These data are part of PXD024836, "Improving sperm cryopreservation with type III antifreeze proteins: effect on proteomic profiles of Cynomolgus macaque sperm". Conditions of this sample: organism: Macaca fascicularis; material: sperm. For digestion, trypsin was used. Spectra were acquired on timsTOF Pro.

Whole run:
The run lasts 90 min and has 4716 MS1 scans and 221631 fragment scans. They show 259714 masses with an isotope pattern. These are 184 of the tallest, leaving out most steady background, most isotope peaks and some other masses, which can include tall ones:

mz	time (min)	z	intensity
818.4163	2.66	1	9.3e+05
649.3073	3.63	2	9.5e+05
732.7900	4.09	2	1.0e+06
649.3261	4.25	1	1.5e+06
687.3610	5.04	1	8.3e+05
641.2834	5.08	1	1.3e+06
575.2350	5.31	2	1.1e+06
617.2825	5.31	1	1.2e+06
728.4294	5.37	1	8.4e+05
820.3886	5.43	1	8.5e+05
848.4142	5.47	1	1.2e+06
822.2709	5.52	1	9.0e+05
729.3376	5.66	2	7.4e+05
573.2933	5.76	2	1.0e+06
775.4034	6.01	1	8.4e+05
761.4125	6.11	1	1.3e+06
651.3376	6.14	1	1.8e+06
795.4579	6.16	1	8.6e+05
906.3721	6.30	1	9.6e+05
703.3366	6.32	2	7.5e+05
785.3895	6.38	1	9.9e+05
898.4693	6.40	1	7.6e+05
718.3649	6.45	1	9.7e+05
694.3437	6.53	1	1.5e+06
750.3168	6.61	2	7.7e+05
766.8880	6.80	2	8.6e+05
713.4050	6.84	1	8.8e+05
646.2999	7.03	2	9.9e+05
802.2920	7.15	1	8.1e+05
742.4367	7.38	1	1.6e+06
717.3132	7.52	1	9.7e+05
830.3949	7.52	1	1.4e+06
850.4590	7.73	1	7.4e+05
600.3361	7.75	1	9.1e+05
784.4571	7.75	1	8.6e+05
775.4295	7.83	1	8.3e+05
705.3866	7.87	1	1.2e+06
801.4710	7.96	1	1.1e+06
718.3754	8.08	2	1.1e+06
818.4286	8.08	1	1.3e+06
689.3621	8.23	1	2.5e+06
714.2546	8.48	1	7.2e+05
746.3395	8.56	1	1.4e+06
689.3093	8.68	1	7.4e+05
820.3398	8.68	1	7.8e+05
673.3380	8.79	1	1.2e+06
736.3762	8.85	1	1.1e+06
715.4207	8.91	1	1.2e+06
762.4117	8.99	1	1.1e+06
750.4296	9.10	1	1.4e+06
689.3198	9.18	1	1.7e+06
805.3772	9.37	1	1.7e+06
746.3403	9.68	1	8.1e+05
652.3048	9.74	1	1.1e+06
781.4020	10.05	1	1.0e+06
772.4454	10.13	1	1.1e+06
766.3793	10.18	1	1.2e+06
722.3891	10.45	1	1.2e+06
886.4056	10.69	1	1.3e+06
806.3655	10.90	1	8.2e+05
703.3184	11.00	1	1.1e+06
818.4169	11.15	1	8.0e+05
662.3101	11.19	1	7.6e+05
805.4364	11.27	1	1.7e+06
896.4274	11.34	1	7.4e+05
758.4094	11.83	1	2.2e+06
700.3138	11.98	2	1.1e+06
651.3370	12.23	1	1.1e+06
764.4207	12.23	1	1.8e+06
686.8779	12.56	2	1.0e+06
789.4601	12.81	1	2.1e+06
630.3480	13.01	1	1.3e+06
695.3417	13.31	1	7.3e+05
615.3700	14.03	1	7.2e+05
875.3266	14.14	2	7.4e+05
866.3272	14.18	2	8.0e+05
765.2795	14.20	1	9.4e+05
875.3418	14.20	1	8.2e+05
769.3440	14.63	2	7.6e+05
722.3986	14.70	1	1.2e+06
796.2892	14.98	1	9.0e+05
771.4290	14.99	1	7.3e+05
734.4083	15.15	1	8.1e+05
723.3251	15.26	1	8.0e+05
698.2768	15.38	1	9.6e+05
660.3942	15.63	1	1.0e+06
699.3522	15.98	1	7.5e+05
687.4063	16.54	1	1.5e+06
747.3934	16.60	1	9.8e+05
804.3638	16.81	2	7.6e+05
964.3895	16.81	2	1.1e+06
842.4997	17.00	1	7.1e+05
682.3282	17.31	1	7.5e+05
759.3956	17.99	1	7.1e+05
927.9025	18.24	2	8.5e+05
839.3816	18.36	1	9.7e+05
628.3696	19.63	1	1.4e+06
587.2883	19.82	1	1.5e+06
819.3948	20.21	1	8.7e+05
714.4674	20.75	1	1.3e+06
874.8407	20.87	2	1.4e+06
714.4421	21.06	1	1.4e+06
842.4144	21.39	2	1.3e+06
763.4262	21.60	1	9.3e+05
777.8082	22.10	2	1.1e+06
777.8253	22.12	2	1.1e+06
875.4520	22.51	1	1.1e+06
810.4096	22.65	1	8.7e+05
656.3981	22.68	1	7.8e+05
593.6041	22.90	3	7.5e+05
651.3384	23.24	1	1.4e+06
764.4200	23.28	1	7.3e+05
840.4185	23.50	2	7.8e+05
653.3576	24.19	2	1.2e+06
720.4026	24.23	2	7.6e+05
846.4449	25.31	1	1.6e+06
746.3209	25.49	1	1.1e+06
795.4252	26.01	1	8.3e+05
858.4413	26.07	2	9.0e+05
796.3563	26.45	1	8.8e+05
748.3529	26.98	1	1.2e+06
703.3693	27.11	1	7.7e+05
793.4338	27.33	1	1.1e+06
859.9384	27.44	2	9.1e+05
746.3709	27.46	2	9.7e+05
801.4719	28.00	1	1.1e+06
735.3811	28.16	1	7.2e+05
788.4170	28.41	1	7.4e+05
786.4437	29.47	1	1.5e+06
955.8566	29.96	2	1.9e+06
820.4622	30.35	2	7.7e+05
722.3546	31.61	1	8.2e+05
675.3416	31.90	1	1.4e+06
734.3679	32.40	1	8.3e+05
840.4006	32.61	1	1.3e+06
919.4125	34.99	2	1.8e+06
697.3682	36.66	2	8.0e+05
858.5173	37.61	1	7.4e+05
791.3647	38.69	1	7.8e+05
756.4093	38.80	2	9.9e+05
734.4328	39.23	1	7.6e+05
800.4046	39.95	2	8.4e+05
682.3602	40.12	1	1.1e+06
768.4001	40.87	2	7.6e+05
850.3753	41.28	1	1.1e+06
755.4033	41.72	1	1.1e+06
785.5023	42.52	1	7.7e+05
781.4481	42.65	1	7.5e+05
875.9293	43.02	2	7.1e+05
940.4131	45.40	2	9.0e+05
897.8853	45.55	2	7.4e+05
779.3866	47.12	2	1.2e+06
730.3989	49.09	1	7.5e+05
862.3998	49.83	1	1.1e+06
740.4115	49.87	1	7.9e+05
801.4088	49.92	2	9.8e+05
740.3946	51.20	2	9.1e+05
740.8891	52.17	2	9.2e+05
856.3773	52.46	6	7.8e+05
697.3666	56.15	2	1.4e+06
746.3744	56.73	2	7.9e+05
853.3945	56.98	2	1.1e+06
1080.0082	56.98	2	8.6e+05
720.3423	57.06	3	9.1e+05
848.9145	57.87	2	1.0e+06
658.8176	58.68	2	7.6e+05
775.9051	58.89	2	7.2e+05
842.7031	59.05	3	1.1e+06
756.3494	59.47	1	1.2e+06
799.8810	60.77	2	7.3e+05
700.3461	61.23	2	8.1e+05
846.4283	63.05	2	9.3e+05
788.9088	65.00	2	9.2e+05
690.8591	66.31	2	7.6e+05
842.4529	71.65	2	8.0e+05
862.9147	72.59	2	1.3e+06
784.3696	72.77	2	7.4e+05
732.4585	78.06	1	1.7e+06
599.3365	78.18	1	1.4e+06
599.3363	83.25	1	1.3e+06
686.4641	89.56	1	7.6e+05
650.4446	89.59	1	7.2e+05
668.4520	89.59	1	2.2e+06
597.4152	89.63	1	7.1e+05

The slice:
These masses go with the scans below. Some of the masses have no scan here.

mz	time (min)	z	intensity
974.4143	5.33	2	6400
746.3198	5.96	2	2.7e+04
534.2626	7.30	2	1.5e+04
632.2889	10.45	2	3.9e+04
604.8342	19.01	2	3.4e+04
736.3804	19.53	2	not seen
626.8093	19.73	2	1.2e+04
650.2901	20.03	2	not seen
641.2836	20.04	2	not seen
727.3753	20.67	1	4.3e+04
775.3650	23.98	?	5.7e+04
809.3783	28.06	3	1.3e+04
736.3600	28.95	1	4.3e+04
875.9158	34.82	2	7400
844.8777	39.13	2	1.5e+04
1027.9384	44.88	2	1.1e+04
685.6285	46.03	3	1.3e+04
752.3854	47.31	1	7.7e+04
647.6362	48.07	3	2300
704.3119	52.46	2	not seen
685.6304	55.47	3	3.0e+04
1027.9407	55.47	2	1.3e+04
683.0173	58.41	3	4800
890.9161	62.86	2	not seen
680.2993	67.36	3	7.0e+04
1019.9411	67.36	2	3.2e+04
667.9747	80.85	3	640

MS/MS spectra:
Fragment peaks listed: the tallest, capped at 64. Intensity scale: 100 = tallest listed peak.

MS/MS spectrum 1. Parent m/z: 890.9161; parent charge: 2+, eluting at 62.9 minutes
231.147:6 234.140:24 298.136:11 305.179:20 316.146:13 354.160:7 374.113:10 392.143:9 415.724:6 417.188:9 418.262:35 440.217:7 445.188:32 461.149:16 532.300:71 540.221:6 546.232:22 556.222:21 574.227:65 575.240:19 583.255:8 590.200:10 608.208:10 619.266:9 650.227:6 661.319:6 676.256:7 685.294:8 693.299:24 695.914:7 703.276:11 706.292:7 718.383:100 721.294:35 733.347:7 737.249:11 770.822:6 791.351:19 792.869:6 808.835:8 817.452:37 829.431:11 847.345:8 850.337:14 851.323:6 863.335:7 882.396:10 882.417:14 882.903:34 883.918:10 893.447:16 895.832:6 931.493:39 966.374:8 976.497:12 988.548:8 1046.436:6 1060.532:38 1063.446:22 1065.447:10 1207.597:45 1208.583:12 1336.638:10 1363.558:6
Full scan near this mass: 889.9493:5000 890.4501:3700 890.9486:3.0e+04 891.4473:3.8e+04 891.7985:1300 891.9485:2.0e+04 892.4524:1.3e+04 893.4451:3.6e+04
Annotated peaks:
234.14 → y_2
305.18 → y_3
418.26 → y_4
532.30 → y_5
718.38 → y_6
817.45 → y_7
931.49 → y_8
1060.53 → y_9
1207.60 → y_10
1336.64 → y_11
733.35 → y_12 2+
316.15 → b_3
445.19 → b_4
574.23 → b_5
721.29 → b_6
850.34 → b_7
1063.45 → b_9
1363.56 → b_11
298.14 → b_3-H2O
556.22 → b_5-H2O
703.28 → b_6-H2O
546.23 → a_5
693.30 → a_6
882.40 → prec-NH3 2+
374.11 → int. DEE
461.15 → int. SDEE
Putative peptide: LSDEEFENVWNLASK, probability 0.99

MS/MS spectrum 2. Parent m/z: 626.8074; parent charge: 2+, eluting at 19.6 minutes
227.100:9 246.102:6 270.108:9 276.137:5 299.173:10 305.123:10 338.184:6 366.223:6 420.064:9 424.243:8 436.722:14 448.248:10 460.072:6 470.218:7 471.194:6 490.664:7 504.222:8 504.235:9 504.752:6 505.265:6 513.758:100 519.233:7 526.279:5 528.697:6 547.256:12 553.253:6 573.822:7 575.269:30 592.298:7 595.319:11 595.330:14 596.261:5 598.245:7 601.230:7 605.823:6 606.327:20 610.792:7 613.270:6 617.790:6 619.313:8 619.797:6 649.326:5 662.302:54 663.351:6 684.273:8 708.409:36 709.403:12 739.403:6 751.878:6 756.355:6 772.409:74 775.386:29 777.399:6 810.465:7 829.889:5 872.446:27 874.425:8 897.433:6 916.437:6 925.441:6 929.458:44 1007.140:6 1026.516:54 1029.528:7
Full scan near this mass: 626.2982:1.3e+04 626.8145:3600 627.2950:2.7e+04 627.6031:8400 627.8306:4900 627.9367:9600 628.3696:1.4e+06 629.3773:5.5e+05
Annotated peaks:
504.24 → y_4
575.27 → y_5
662.30 → y_6
775.39 → y_7
436.72 → y_8 2+
929.46 → y_9
1026.52 → y_10
513.76 → y_10 2+
227.10 → b_2
504.75 → y_10-H2O 2+
Putative peptide: PEPGPLSAAEER, probability 0.99

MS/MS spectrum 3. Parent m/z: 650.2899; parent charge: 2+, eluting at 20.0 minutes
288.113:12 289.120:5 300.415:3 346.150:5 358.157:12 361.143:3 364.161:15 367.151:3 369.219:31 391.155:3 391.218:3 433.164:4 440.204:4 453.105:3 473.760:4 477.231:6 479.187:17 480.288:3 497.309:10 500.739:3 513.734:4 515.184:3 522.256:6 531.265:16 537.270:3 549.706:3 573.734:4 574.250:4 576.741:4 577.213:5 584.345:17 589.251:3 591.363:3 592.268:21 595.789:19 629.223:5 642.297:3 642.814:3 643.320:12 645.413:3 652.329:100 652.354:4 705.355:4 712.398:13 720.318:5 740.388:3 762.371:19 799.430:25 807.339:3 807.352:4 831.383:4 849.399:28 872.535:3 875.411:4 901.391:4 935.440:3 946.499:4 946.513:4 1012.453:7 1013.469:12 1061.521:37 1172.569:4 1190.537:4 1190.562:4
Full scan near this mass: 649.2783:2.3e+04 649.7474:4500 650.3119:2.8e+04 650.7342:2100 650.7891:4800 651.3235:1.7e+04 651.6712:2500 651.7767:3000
Annotated peaks:
364.16 → y_3
479.19 → y_4
592.27 → y_5
705.36 → y_6
762.37 → y_7
849.40 → y_8
1012.45 → y_9
288.11 → b_3
346.15 → y_3-H2O
831.38 → y_8-H2O
433.16 → b_4-H2O
577.21 → b_6-H2O
Putative peptide: TGEYSGIIDC[+57.0215]GK, probability 0.99

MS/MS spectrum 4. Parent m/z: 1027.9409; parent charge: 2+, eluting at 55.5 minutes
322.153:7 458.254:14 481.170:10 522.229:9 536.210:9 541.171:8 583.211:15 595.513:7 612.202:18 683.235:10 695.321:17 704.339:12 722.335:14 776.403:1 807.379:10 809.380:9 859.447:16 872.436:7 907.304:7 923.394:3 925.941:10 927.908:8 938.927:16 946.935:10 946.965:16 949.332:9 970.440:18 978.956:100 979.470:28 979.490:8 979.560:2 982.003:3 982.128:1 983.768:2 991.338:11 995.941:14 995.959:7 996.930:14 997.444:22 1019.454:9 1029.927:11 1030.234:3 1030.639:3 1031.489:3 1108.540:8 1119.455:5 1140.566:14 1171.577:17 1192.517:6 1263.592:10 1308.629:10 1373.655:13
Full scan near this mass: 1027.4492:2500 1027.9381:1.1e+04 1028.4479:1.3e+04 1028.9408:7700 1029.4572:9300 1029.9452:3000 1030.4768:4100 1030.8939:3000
Annotated peaks:
322.15 → y_2
522.23 → y_4
807.38 → y_7
722.34 → y_13 2+
481.17 → b_4
612.20 → b_5
683.24 → b_6
949.33 → b_8
1119.46 → b_10
872.44 → y_8-CH4SO
1171.58 → y_11-CH4SO
1263.59 → b_12-H3PO4
978.96 → prec-H3PO4 2+
995.94 → prec-CH4SO 2+
1019.45 → prec-NH3 2+
Putative peptide: IAS[+79.9663]EMAHEAVELTAAEM[+15.9949]R, probability 0.55

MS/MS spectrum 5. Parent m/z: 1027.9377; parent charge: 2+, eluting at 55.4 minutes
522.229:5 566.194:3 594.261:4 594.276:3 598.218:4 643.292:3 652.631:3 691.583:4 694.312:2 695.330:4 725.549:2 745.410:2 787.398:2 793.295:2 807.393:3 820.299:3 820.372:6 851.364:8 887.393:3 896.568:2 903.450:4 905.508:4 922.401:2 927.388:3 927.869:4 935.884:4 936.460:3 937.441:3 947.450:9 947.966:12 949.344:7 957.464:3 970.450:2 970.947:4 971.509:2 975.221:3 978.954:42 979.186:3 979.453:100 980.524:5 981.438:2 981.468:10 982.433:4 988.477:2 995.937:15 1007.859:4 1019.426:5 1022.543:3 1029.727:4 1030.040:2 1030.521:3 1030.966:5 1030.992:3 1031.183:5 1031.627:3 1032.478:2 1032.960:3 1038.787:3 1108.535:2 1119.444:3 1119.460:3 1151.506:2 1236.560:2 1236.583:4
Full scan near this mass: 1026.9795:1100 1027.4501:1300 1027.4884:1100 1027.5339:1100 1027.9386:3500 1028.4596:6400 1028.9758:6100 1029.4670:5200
Annotated peaks:
522.23 → y_4
694.31 → y_6
807.39 → y_7
935.88 → y_16 2+
820.30 → b_7
949.34 → b_8
1119.46 → b_10
971.51 → y_9-CH4SO
851.36 → b_8-H3PO4
922.40 → b_9-H3PO4
978.95 → prec-H3PO4 2+
995.94 → prec-CH4SO 2+
1019.43 → prec-NH3 2+
Putative peptide: IAS[+79.9663]EMAHEAVELTAAEM[+15.9949]R, probability 0.70

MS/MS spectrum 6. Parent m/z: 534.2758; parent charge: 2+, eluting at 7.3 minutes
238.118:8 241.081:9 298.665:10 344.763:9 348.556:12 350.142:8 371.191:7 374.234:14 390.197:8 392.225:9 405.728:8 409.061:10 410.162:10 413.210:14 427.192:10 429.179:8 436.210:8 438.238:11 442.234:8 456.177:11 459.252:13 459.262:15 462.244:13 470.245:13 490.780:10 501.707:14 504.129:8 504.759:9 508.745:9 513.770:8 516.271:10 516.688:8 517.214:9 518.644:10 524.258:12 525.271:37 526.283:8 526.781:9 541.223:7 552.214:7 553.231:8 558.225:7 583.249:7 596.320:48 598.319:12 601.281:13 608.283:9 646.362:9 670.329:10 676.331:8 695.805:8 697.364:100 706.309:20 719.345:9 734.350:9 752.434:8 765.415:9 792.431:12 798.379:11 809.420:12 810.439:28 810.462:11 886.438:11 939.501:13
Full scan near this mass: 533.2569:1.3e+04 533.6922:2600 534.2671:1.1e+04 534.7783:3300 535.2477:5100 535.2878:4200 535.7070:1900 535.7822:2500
Annotated peaks:
459.26 → y_4
596.32 → y_5
298.67 → y_5 2+
697.36 → y_6
810.46 → y_7
405.73 → y_7 2+
939.50 → y_8
470.25 → y_8 2+
371.19 → b_3
442.23 → y_4-NH3
792.43 → y_7-H2O
241.08 → b_2-NH3
706.31 → b_6-NH3
525.27 → prec-H2O 2+
Putative peptide: QEITHNVAR, probability 0.99

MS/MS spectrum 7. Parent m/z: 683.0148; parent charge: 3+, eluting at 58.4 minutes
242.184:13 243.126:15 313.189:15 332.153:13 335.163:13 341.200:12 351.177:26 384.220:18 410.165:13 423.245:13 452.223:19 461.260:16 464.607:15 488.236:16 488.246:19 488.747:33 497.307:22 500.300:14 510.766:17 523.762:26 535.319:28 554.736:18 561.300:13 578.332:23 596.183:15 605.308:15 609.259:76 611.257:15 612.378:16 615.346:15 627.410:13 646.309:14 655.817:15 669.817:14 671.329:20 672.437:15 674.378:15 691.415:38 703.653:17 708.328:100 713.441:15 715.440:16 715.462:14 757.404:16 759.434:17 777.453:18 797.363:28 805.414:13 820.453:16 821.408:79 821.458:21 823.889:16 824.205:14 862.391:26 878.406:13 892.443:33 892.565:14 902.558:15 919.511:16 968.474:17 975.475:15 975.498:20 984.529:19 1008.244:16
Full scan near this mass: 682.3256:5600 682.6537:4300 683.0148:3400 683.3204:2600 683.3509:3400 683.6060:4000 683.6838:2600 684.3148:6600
Annotated peaks:
578.33 → y_4
691.42 → y_5
820.45 → y_6
351.18 → b_3
609.26 → b_5
708.33 → b_6
821.41 → b_7
892.44 → b_8
561.30 → y_4-NH3
674.38 → y_5-NH3
605.31 → y_10-NH3 2+
975.50 → b_9-H2O
488.25 → b_9-H2O 2+
488.75 → b_9-NH3 2+
523.76 → b_10-H2O 2+
669.82 → b_12-H2O 2+
Putative peptide: NVHEEVIATAYEIIK[+43.0058]M[+15.9949]K, probability 0.55 / NVHEEVIATAYEIIKM[+15.9949]K[+43.0058], probability 0.35
Too few site-determining ions to place the modification firmly.

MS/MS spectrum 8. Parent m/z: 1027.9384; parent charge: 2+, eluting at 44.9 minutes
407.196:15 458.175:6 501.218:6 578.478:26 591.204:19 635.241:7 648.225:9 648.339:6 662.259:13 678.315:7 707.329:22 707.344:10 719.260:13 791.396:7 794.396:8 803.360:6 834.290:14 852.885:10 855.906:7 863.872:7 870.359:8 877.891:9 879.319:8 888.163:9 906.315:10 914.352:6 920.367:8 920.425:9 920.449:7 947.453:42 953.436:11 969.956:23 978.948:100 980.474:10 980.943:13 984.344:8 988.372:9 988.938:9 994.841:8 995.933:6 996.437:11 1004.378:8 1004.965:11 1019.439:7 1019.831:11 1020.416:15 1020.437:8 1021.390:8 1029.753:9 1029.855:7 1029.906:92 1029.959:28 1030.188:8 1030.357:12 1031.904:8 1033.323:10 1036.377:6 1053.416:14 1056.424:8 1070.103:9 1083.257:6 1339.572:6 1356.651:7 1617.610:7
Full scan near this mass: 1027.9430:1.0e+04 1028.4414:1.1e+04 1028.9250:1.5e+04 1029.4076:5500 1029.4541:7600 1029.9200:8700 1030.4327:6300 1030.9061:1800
Annotated peaks:
678.32 → y_6
791.40 → y_7
920.45 → y_8
1356.65 → y_12
1036.38 → b_9
635.24 → b_6-CH4SO
978.95 → prec-H3PO4 2+
1019.44 → prec-NH3 2+
Putative peptide: IAS[+79.9663]EM[+15.9949]AHEAVELTAAEMR, probability 0.50

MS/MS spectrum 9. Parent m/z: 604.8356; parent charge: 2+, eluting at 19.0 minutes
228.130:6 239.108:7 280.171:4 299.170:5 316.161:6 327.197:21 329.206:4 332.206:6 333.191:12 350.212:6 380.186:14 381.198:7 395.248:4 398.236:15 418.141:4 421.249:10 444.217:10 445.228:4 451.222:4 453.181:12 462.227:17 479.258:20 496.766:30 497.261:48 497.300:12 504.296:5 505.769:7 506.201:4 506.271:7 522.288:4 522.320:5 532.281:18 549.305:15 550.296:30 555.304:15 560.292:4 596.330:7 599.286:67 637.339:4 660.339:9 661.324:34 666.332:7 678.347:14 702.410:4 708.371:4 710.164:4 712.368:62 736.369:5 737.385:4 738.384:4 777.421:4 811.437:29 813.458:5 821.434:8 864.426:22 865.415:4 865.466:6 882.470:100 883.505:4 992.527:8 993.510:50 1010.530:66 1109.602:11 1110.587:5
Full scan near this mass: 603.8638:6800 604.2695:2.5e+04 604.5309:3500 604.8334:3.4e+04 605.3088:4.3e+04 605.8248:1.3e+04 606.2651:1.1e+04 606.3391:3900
Annotated peaks:
333.19 → y_2
462.23 → y_3
599.29 → y_4
712.37 → y_5
811.44 → y_6
882.47 → y_7
1010.53 → y_8
505.77 → y_8 2+
1109.60 → y_9
555.30 → y_9 2+
327.20 → b_3
398.24 → b_4
497.30 → b_5
316.16 → y_2-NH3
444.22 → y_3-H2O
992.53 → y_8-H2O
993.51 → y_8-NH3
496.77 → y_8-H2O 2+
497.26 → y_8-NH3 2+
596.33 → prec-NH3 2+
228.13 → int. VQ
299.17 → int. VQA
350.21 → int. VIH
380.19 → int. IHE
421.25 → int. AVIH
453.18 → int. HEW
479.26 → int. VIHE
506.27 → y_8 2+ isotope
Putative peptide: VVQAVIHEWK, probability 0.99

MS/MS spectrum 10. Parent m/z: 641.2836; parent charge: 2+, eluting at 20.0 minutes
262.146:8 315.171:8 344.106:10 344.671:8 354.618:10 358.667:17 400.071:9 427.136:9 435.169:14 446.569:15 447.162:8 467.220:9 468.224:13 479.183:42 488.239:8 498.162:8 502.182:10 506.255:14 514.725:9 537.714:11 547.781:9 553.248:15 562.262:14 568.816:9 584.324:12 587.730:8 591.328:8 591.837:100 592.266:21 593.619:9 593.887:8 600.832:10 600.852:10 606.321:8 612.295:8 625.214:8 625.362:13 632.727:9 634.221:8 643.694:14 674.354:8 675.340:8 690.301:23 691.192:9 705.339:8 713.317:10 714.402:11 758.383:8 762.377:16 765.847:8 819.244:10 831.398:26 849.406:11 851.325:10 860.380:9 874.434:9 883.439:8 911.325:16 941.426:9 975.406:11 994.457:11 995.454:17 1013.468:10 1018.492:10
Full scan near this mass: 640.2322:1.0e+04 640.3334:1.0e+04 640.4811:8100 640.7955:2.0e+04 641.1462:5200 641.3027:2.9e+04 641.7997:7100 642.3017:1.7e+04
Relative to scan 3, the neutral mass is about 18.01 Da lighter. Recurring here: scan 3's y_4, y_5 and y_7. Shifted by that mass: scan 3's y_8 to 831.40, y_9 to 994.46.
Annotated peaks:
479.18 → y_4
592.27 → y_5
762.38 → y_7
831.40 → y_8
994.46 → y_9
562.26 → y_10 2+
690.30 → b_7
344.67 → y_6-NH3 2+
553.25 → y_10-H2O 2+
502.18 → b_5-H2O
Putative peptide: TGEYS[-18.0106]GIIDC[+57.0215]GK, probability 0.65 / T[-18.0106]GEYSGIIDC[+57.0215]GK, probability 0.15 / TGE[-18.0106]YSGIIDC[+57.0215]GK, probability 0.05
Too few site-determining ions to place the modification firmly.

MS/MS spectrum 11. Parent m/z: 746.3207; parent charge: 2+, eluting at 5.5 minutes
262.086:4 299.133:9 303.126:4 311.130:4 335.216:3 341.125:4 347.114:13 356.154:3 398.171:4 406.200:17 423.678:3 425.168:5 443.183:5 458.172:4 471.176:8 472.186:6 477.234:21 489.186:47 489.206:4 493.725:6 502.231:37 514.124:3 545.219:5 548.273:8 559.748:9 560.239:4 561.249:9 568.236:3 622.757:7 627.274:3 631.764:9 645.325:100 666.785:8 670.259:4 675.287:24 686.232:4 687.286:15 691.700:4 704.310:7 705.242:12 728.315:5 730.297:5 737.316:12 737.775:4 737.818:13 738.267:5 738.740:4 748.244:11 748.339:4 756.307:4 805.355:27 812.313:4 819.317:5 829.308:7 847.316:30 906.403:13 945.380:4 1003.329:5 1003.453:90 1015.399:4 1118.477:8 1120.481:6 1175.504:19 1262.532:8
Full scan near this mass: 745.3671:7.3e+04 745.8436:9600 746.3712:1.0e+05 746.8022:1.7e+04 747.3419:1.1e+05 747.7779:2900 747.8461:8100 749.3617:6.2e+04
Annotated peaks:
406.20 → y_4
477.23 → y_5
548.27 → y_6
645.33 → y_7
805.36 → y_8
906.40 → y_9
1003.45 → y_10
502.23 → y_10 2+
1118.48 → y_11
559.75 → y_11 2+
1175.50 → y_12
1262.53 → y_13
631.76 → y_13 2+
675.29 → y_14 2+
489.19 → b_6
687.29 → b_8
847.32 → b_9
1015.40 → b_11
622.76 → y_13-H2O 2+
299.13 → b_4-H2O
356.15 → b_5-H2O
471.18 → b_6-H2O
568.24 → b_7-H2O
829.31 → b_9-H2O
819.32 → a_9
737.32 → prec-H2O 2+
303.13 → int. ASSG
347.11 → int. SSGD
737.82 → prec-H2O 2+ isotope
Putative peptide: AASSGDPTC[+57.0215]PAAGSSR, probability 0.99

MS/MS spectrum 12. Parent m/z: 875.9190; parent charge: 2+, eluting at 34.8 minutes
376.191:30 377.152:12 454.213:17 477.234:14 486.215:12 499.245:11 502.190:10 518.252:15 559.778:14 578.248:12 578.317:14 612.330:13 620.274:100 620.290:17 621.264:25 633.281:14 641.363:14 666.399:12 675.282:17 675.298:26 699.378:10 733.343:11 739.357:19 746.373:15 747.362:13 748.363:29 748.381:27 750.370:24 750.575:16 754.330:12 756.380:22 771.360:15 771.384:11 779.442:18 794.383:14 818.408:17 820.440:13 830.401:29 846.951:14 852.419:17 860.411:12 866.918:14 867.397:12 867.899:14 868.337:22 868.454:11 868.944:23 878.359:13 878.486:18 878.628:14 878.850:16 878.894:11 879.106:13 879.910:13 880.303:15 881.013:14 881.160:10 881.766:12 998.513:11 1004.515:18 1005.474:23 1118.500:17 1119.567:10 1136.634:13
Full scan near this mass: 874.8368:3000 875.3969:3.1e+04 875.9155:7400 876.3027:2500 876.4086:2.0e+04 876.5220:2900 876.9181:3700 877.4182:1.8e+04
Annotated peaks:
620.29 → y_5
748.38 → y_6
1005.47 → y_8
559.78 → y_9 2+
818.41 → y_13 2+
376.19 → b_3
633.28 → b_5
746.37 → b_6
866.92 → prec-H2O 2+
867.40 → prec-NH3 2+
867.90 → prec-NH3 2+ isotope
Putative peptide: DFLEQLQEKPC[+57.0215]STR, probability 0.90

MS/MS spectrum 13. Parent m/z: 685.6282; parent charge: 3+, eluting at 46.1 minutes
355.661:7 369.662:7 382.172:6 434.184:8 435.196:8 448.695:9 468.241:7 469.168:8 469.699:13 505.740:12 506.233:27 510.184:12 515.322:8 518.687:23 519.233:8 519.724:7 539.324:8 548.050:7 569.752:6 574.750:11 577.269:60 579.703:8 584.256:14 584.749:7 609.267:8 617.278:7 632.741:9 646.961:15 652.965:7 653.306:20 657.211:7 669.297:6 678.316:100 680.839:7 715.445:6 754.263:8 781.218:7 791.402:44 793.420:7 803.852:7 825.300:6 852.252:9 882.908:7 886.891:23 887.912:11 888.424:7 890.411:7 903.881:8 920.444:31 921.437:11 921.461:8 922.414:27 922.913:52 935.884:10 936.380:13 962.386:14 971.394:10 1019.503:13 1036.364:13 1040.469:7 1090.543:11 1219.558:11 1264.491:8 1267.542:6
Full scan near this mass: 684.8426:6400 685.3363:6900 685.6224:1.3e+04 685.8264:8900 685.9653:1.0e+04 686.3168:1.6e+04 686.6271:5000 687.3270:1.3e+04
Annotated peaks:
435.20 → y_3
506.23 → y_4
577.27 → y_5
678.32 → y_6
791.40 → y_7
920.44 → y_8
1019.50 → y_9
1090.54 → y_10
935.88 → y_16 2+
971.39 → y_17 2+
1036.36 → b_9
518.69 → b_9 2+
632.74 → b_11 2+
886.89 → y_16-H3PO4 2+
903.88 → y_16-CH4SO 2+
922.41 → y_17-H3PO4 2+
962.39 → y_17-H2O 2+
369.66 → b_7-H3PO4 2+
434.18 → b_8-H3PO4 2+
469.70 → b_9-H3PO4 2+
519.23 → b_10-H3PO4 2+
652.97 → prec-H3PO4 3+
922.91 → y_17-H3PO4 2+ isotope
936.38 → y_16 2+ isotope
Putative peptide: IAS[+79.9663]EM[+15.9949]AHEAVELTAAEMR, probability 0.90

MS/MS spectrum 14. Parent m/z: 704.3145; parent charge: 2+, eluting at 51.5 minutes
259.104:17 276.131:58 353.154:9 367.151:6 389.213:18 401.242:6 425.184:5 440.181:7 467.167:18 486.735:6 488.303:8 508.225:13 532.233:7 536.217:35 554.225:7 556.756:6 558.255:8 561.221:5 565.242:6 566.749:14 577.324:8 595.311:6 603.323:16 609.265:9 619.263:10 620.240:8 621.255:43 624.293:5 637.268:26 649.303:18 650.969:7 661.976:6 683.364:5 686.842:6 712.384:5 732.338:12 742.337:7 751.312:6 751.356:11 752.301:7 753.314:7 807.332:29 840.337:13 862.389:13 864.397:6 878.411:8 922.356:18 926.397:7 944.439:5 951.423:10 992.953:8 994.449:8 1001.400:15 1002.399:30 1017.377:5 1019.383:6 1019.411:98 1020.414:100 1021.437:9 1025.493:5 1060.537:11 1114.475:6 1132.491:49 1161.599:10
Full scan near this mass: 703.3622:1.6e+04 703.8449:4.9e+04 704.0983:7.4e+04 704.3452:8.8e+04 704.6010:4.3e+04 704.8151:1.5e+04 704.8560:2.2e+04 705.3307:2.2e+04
Annotated peaks:
621.26 → y_5
807.33 → y_6
922.36 → y_7
1019.41 → y_8
1132.49 → y_9
566.75 → y_9 2+
276.13 → b_2
389.21 → b_3
467.17 → y_4-NH3
1001.40 → y_8-H2O
1114.48 → y_9-H2O
259.10 → b_2-NH3
353.15 → int. HTN
440.18 → int. HTNS
536.22 → int. PDWH
637.27 → int. PDWHT
1020.41 → y_8 isotope
Putative peptide: FQLPDWHTNSY, probability 0.99

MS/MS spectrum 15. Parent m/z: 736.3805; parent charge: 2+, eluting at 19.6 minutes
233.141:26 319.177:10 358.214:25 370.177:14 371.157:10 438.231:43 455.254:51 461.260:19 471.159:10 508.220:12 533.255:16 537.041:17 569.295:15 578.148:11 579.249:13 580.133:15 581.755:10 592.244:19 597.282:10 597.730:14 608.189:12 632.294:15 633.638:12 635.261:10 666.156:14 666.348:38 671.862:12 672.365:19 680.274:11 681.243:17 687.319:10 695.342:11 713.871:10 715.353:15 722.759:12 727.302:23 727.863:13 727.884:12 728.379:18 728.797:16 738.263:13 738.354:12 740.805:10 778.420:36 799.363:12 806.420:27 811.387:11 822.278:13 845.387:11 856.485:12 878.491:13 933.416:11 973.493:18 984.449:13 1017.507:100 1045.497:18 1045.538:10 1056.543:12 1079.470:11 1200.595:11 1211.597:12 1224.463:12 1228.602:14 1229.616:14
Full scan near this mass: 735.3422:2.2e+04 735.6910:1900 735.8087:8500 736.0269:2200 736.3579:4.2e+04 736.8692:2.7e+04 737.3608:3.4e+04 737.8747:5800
Annotated peaks:
358.21 → y_3
455.25 → y_4
569.30 → y_5
666.35 → y_6
671.86 → y_11 2+
806.42 → b_6
1017.51 → b_8
1228.60 → b_10
438.23 → y_4-NH3
579.25 → b_4-NH3
1211.60 → b_10-NH3
778.42 → a_6
727.88 → prec-NH3 2+
672.37 → y_11 2+ isotope
728.38 → prec-NH3 2+ isotope
1229.62 → b_10 isotope
Putative peptide: EFYRPIPNPNPK, probability 0.99

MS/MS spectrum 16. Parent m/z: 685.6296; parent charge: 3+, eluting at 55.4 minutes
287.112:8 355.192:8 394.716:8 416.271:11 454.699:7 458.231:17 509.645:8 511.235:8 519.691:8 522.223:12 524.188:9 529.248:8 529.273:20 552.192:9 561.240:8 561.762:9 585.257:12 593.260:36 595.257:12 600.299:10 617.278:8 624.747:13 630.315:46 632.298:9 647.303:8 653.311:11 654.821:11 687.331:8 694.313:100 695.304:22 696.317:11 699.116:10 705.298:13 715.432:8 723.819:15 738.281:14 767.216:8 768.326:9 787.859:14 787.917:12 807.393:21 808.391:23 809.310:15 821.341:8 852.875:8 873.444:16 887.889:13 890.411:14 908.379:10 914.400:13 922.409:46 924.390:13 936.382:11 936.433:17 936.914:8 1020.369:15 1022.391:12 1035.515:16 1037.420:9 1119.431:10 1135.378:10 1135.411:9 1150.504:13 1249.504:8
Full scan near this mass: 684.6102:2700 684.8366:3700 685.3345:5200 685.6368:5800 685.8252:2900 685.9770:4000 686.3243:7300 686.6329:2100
Annotated peaks:
522.22 → y_4
593.26 → y_5
694.31 → y_6
807.39 → y_7
936.43 → y_8
1035.52 → y_9
787.86 → y_14 2+
1020.37 → b_9
1119.43 → b_10
624.75 → b_11 2+
458.23 → y_4-CH4SO
630.32 → y_6-CH4SO
585.26 → b_6-H3PO4
922.41 → b_9-H3PO4
511.24 → b_10-H3PO4 2+
1150.50 → b_11-H3PO4
632.30 → b_12-H3PO4 2+
Putative peptide: IAS[+79.9663]EMAHEAVELTAAEM[+15.9949]R, probability 0.80

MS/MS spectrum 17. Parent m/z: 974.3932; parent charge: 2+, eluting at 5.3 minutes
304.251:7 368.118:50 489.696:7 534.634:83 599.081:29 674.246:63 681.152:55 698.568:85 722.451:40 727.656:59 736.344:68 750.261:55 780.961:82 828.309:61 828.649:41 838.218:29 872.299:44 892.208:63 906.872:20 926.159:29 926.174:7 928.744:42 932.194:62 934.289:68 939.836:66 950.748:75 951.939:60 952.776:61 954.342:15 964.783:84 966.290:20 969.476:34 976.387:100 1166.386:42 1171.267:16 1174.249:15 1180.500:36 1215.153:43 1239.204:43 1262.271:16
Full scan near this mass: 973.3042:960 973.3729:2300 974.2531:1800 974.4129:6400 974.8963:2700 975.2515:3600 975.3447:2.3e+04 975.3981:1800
Annotated peaks: nothing assigned
Putative peptide: no peptide assigned

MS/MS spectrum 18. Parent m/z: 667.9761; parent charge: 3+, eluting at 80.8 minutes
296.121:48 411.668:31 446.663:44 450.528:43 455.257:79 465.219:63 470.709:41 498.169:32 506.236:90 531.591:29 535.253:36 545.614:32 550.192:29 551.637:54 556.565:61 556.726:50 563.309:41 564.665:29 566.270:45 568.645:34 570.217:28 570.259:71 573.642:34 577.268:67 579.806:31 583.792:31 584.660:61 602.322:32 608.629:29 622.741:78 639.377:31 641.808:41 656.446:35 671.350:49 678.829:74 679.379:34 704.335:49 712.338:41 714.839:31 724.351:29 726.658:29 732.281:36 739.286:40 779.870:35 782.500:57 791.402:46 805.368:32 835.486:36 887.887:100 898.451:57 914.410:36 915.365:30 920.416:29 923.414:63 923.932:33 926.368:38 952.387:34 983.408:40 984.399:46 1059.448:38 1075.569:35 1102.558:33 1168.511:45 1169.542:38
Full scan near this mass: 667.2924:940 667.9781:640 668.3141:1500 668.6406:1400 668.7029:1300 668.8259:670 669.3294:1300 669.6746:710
Annotated peaks:
506.24 → y_4
577.27 → y_5
791.40 → y_7
678.83 → y_12 2+
779.87 → y_14 2+
887.89 → y_16 2+
923.41 → y_17 2+
983.41 → b_9
914.41 → b_17 2+
704.34 → b_13-H2O 2+
Putative peptide: [+43.0058]-IASEMAHEAVELTAAEMR, probability 0.35

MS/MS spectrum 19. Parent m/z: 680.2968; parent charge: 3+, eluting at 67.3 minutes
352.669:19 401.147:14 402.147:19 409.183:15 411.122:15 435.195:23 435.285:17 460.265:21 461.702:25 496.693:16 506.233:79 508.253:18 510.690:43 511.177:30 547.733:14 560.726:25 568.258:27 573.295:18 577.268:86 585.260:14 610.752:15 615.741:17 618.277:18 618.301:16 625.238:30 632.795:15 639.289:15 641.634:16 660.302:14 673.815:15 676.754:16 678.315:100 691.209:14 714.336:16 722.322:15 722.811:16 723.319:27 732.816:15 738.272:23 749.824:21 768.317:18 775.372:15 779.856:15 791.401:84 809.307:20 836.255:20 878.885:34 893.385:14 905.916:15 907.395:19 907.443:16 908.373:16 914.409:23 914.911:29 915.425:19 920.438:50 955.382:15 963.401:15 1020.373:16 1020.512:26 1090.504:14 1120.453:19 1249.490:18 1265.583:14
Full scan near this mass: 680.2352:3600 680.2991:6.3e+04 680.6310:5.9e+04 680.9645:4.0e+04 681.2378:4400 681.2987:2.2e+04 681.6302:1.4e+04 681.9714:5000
Against scan 13, this peptide measures about 15.99 Da lighter. Recurring here: scan 13's y_3, y_4, y_5, y_6, y_7 and y_8. Shifted by that mass, divided by the ion's charge: scan 13's b_9 to 1020.37, b_9 2+ to 510.69, y_17 2+ to 963.40.
Annotated peaks:
435.20 → y_3
506.23 → y_4
577.27 → y_5
678.32 → y_6
791.40 → y_7
920.44 → y_8
714.34 → y_13 2+
779.86 → y_14 2+
963.40 → y_17 2+
1020.37 → b_9
510.69 → b_9 2+
660.30 → y_6-H2O
878.89 → y_16-H3PO4 2+
914.41 → y_17-H3PO4 2+
585.26 → b_6-H3PO4
722.32 → b_7-H3PO4
461.70 → b_9-H3PO4 2+
615.74 → b_11-H2O 2+
914.91 → y_17-H3PO4 2+ isotope
Putative peptide: IAS[+79.9663]EMAHEAVELTAAEMR, probability 0.95

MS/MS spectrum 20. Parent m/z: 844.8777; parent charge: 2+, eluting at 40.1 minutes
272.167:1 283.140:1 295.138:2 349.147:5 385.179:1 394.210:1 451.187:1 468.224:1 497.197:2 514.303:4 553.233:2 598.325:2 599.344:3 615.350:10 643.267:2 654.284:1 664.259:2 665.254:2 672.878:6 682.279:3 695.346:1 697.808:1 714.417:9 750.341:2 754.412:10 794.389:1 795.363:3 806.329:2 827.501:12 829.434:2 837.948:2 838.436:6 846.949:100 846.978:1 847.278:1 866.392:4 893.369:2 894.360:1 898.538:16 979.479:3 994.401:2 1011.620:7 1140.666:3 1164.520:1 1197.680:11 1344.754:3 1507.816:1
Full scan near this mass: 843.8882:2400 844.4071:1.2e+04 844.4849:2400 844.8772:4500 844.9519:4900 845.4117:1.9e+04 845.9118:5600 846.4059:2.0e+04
Annotated peaks:
643.27 → y_6
806.33 → y_7
893.37 → y_8
994.40 → y_9
1164.52 → y_11
697.81 → y_13 2+
295.14 → b_2
394.21 → b_3
695.35 → b_6
Putative peptide: FFVMGITSYGHGC[+57.0215]GR, probability 0.90

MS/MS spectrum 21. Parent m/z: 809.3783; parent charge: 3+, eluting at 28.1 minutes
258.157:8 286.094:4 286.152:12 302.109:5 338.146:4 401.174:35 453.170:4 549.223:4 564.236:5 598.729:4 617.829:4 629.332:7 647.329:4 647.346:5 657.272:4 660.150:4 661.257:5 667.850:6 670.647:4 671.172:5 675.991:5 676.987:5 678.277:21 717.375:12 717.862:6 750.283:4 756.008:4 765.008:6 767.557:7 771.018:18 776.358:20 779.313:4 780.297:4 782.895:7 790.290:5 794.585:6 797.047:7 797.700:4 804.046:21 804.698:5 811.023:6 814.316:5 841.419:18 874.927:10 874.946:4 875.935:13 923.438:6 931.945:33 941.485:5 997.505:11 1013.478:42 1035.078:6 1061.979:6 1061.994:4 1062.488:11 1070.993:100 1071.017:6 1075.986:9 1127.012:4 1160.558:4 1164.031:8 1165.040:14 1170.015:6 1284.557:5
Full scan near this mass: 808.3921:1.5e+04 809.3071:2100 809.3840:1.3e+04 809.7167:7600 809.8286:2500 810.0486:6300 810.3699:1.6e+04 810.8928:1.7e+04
Annotated peaks:
647.35 → y_6
841.42 → y_8
997.51 → y_10
667.85 → y_13 2+
717.38 → y_14 2+
874.93 → y_17 2+
931.95 → y_18 2+
1013.48 → y_19 2+
675.99 → y_19 3+
1070.99 → y_20 2+
1164.03 → y_21 2+
776.36 → y_21 3+
286.15 → b_2
401.17 → b_3
564.24 → b_4
678.28 → b_5
1075.99 → b_20 2+
629.33 → y_6-H2O
923.44 → y_18-NH3 2+
1061.99 → y_20-H2O 2+
1062.49 → y_20-NH3 2+
661.26 → b_5-NH3
790.29 → b_6-NH3
657.27 → b_11-NH3 2+
258.16 → a_2
302.11 → int. WD
Putative peptide: VWDYNEGEVTHVGVGHSGNITR, probability 0.99

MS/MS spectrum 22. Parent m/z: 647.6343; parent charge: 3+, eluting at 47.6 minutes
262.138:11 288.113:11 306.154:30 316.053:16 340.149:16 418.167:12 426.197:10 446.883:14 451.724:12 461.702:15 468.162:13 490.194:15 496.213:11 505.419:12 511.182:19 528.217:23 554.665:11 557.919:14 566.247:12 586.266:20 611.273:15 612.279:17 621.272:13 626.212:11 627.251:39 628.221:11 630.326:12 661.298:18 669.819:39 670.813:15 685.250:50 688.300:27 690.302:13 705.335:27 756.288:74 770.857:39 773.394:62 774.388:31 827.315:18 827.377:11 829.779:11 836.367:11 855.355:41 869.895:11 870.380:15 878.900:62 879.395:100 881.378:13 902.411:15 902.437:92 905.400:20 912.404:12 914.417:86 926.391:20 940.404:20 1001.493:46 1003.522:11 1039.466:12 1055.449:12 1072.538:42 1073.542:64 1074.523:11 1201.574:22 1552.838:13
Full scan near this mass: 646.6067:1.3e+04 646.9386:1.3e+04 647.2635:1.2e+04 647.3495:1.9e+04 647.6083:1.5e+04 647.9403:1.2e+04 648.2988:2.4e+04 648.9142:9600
Annotated peaks:
306.15 → y_2
773.39 → y_7
902.44 → y_8
451.72 → y_8 2+
1001.49 → y_9
1072.54 → y_10
1201.57 → y_11
669.82 → y_12 2+
705.34 → y_13 2+
770.86 → y_14 2+
878.90 → y_16 2+
586.27 → y_16 3+
914.42 → y_17 2+
940.40 → b_9
1039.47 → b_10
418.17 → y_3-NH3
661.30 → y_12-NH3 2+
869.90 → y_16-H2O 2+
870.38 → y_16-NH3 2+
905.40 → y_17-H2O 2+
426.20 → b_8-H2O 2+
461.70 → b_9-H2O 2+
288.11 → int. ASE
879.40 → y_16 2+ isotope
Putative peptide: IASEMAHEAVELT[-18.0106]AAEMR, probability 0.60 / IASEMAHEAVELTAAE[-18.0106]MR, probability 0.20
Too few site-determining ions to place the modification firmly.

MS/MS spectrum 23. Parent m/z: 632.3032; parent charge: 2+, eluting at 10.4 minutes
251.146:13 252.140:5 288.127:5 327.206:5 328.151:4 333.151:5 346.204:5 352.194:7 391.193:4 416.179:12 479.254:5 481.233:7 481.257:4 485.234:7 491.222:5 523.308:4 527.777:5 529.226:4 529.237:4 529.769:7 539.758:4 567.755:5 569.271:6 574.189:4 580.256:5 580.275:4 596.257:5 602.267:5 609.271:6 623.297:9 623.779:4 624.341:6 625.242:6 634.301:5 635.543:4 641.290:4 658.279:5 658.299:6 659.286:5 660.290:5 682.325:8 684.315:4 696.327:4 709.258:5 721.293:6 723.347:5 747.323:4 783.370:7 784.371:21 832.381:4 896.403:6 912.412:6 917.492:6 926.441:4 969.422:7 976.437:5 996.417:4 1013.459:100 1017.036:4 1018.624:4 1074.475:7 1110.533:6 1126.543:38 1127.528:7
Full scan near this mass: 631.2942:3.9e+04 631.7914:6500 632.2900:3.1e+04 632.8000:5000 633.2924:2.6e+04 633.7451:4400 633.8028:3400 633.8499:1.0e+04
Annotated peaks:
682.33 → y_5
783.37 → y_6
912.41 → y_7
1013.46 → y_8
1126.54 → y_9
251.15 → b_2
352.19 → b_3
481.23 → b_4
333.15 → y_5-NH3 2+
623.30 → prec-H2O 2+
Putative peptide: HITETC[+57.0215]LAYR, probability 0.99

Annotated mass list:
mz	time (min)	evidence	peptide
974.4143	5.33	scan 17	not assigned
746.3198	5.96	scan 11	AASSGDPTC[+57.0215]PAAGSSR
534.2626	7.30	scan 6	QEITHNVAR
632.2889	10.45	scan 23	HITETC[+57.0215]LAYR
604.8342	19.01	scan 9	VVQAVIHEWK
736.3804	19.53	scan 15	EFYRPIPNPNPK
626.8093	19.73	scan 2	PEPGPLSAAEER
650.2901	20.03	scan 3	TGEYSGIIDC[+57.0215]GK
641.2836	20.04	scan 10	TGEYS[-18.0106]GIIDC[+57.0215]GK (site uncertain)
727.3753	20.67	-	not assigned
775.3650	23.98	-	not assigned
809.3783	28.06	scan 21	VWDYNEGEVTHVGVGHSGNITR
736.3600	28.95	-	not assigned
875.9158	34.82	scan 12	DFLEQLQEKPC[+57.0215]STR
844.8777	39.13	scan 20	FFVMGITSYGHGC[+57.0215]GR
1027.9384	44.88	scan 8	IAS[+79.9663]EM[+15.9949]AHEAVELTAAEMR (uncertain)
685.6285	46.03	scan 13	IAS[+79.9663]EM[+15.9949]AHEAVELTAAEMR
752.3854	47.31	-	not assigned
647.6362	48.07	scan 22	IASEMAHEAVELT[-18.0106]AAEMR (site uncertain)
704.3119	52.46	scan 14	FQLPDWHTNSY
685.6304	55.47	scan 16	IAS[+79.9663]EMAHEAVELTAAEM[+15.9949]R (uncertain)
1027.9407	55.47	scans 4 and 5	IAS[+79.9663]EMAHEAVELTAAEM[+15.9949]R (uncertain)
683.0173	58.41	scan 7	NVHEEVIATAYEIIK[+43.0058]M[+15.9949]K (site uncertain)
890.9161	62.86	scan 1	LSDEEFENVWNLASK
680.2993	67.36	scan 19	IAS[+79.9663]EMAHEAVELTAAEMR
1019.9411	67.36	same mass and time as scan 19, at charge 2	IAS[+79.9663]EMAHEAVELTAAEMR
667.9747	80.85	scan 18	[+43.0058]-IASEMAHEAVELTAAEMR (only a guess)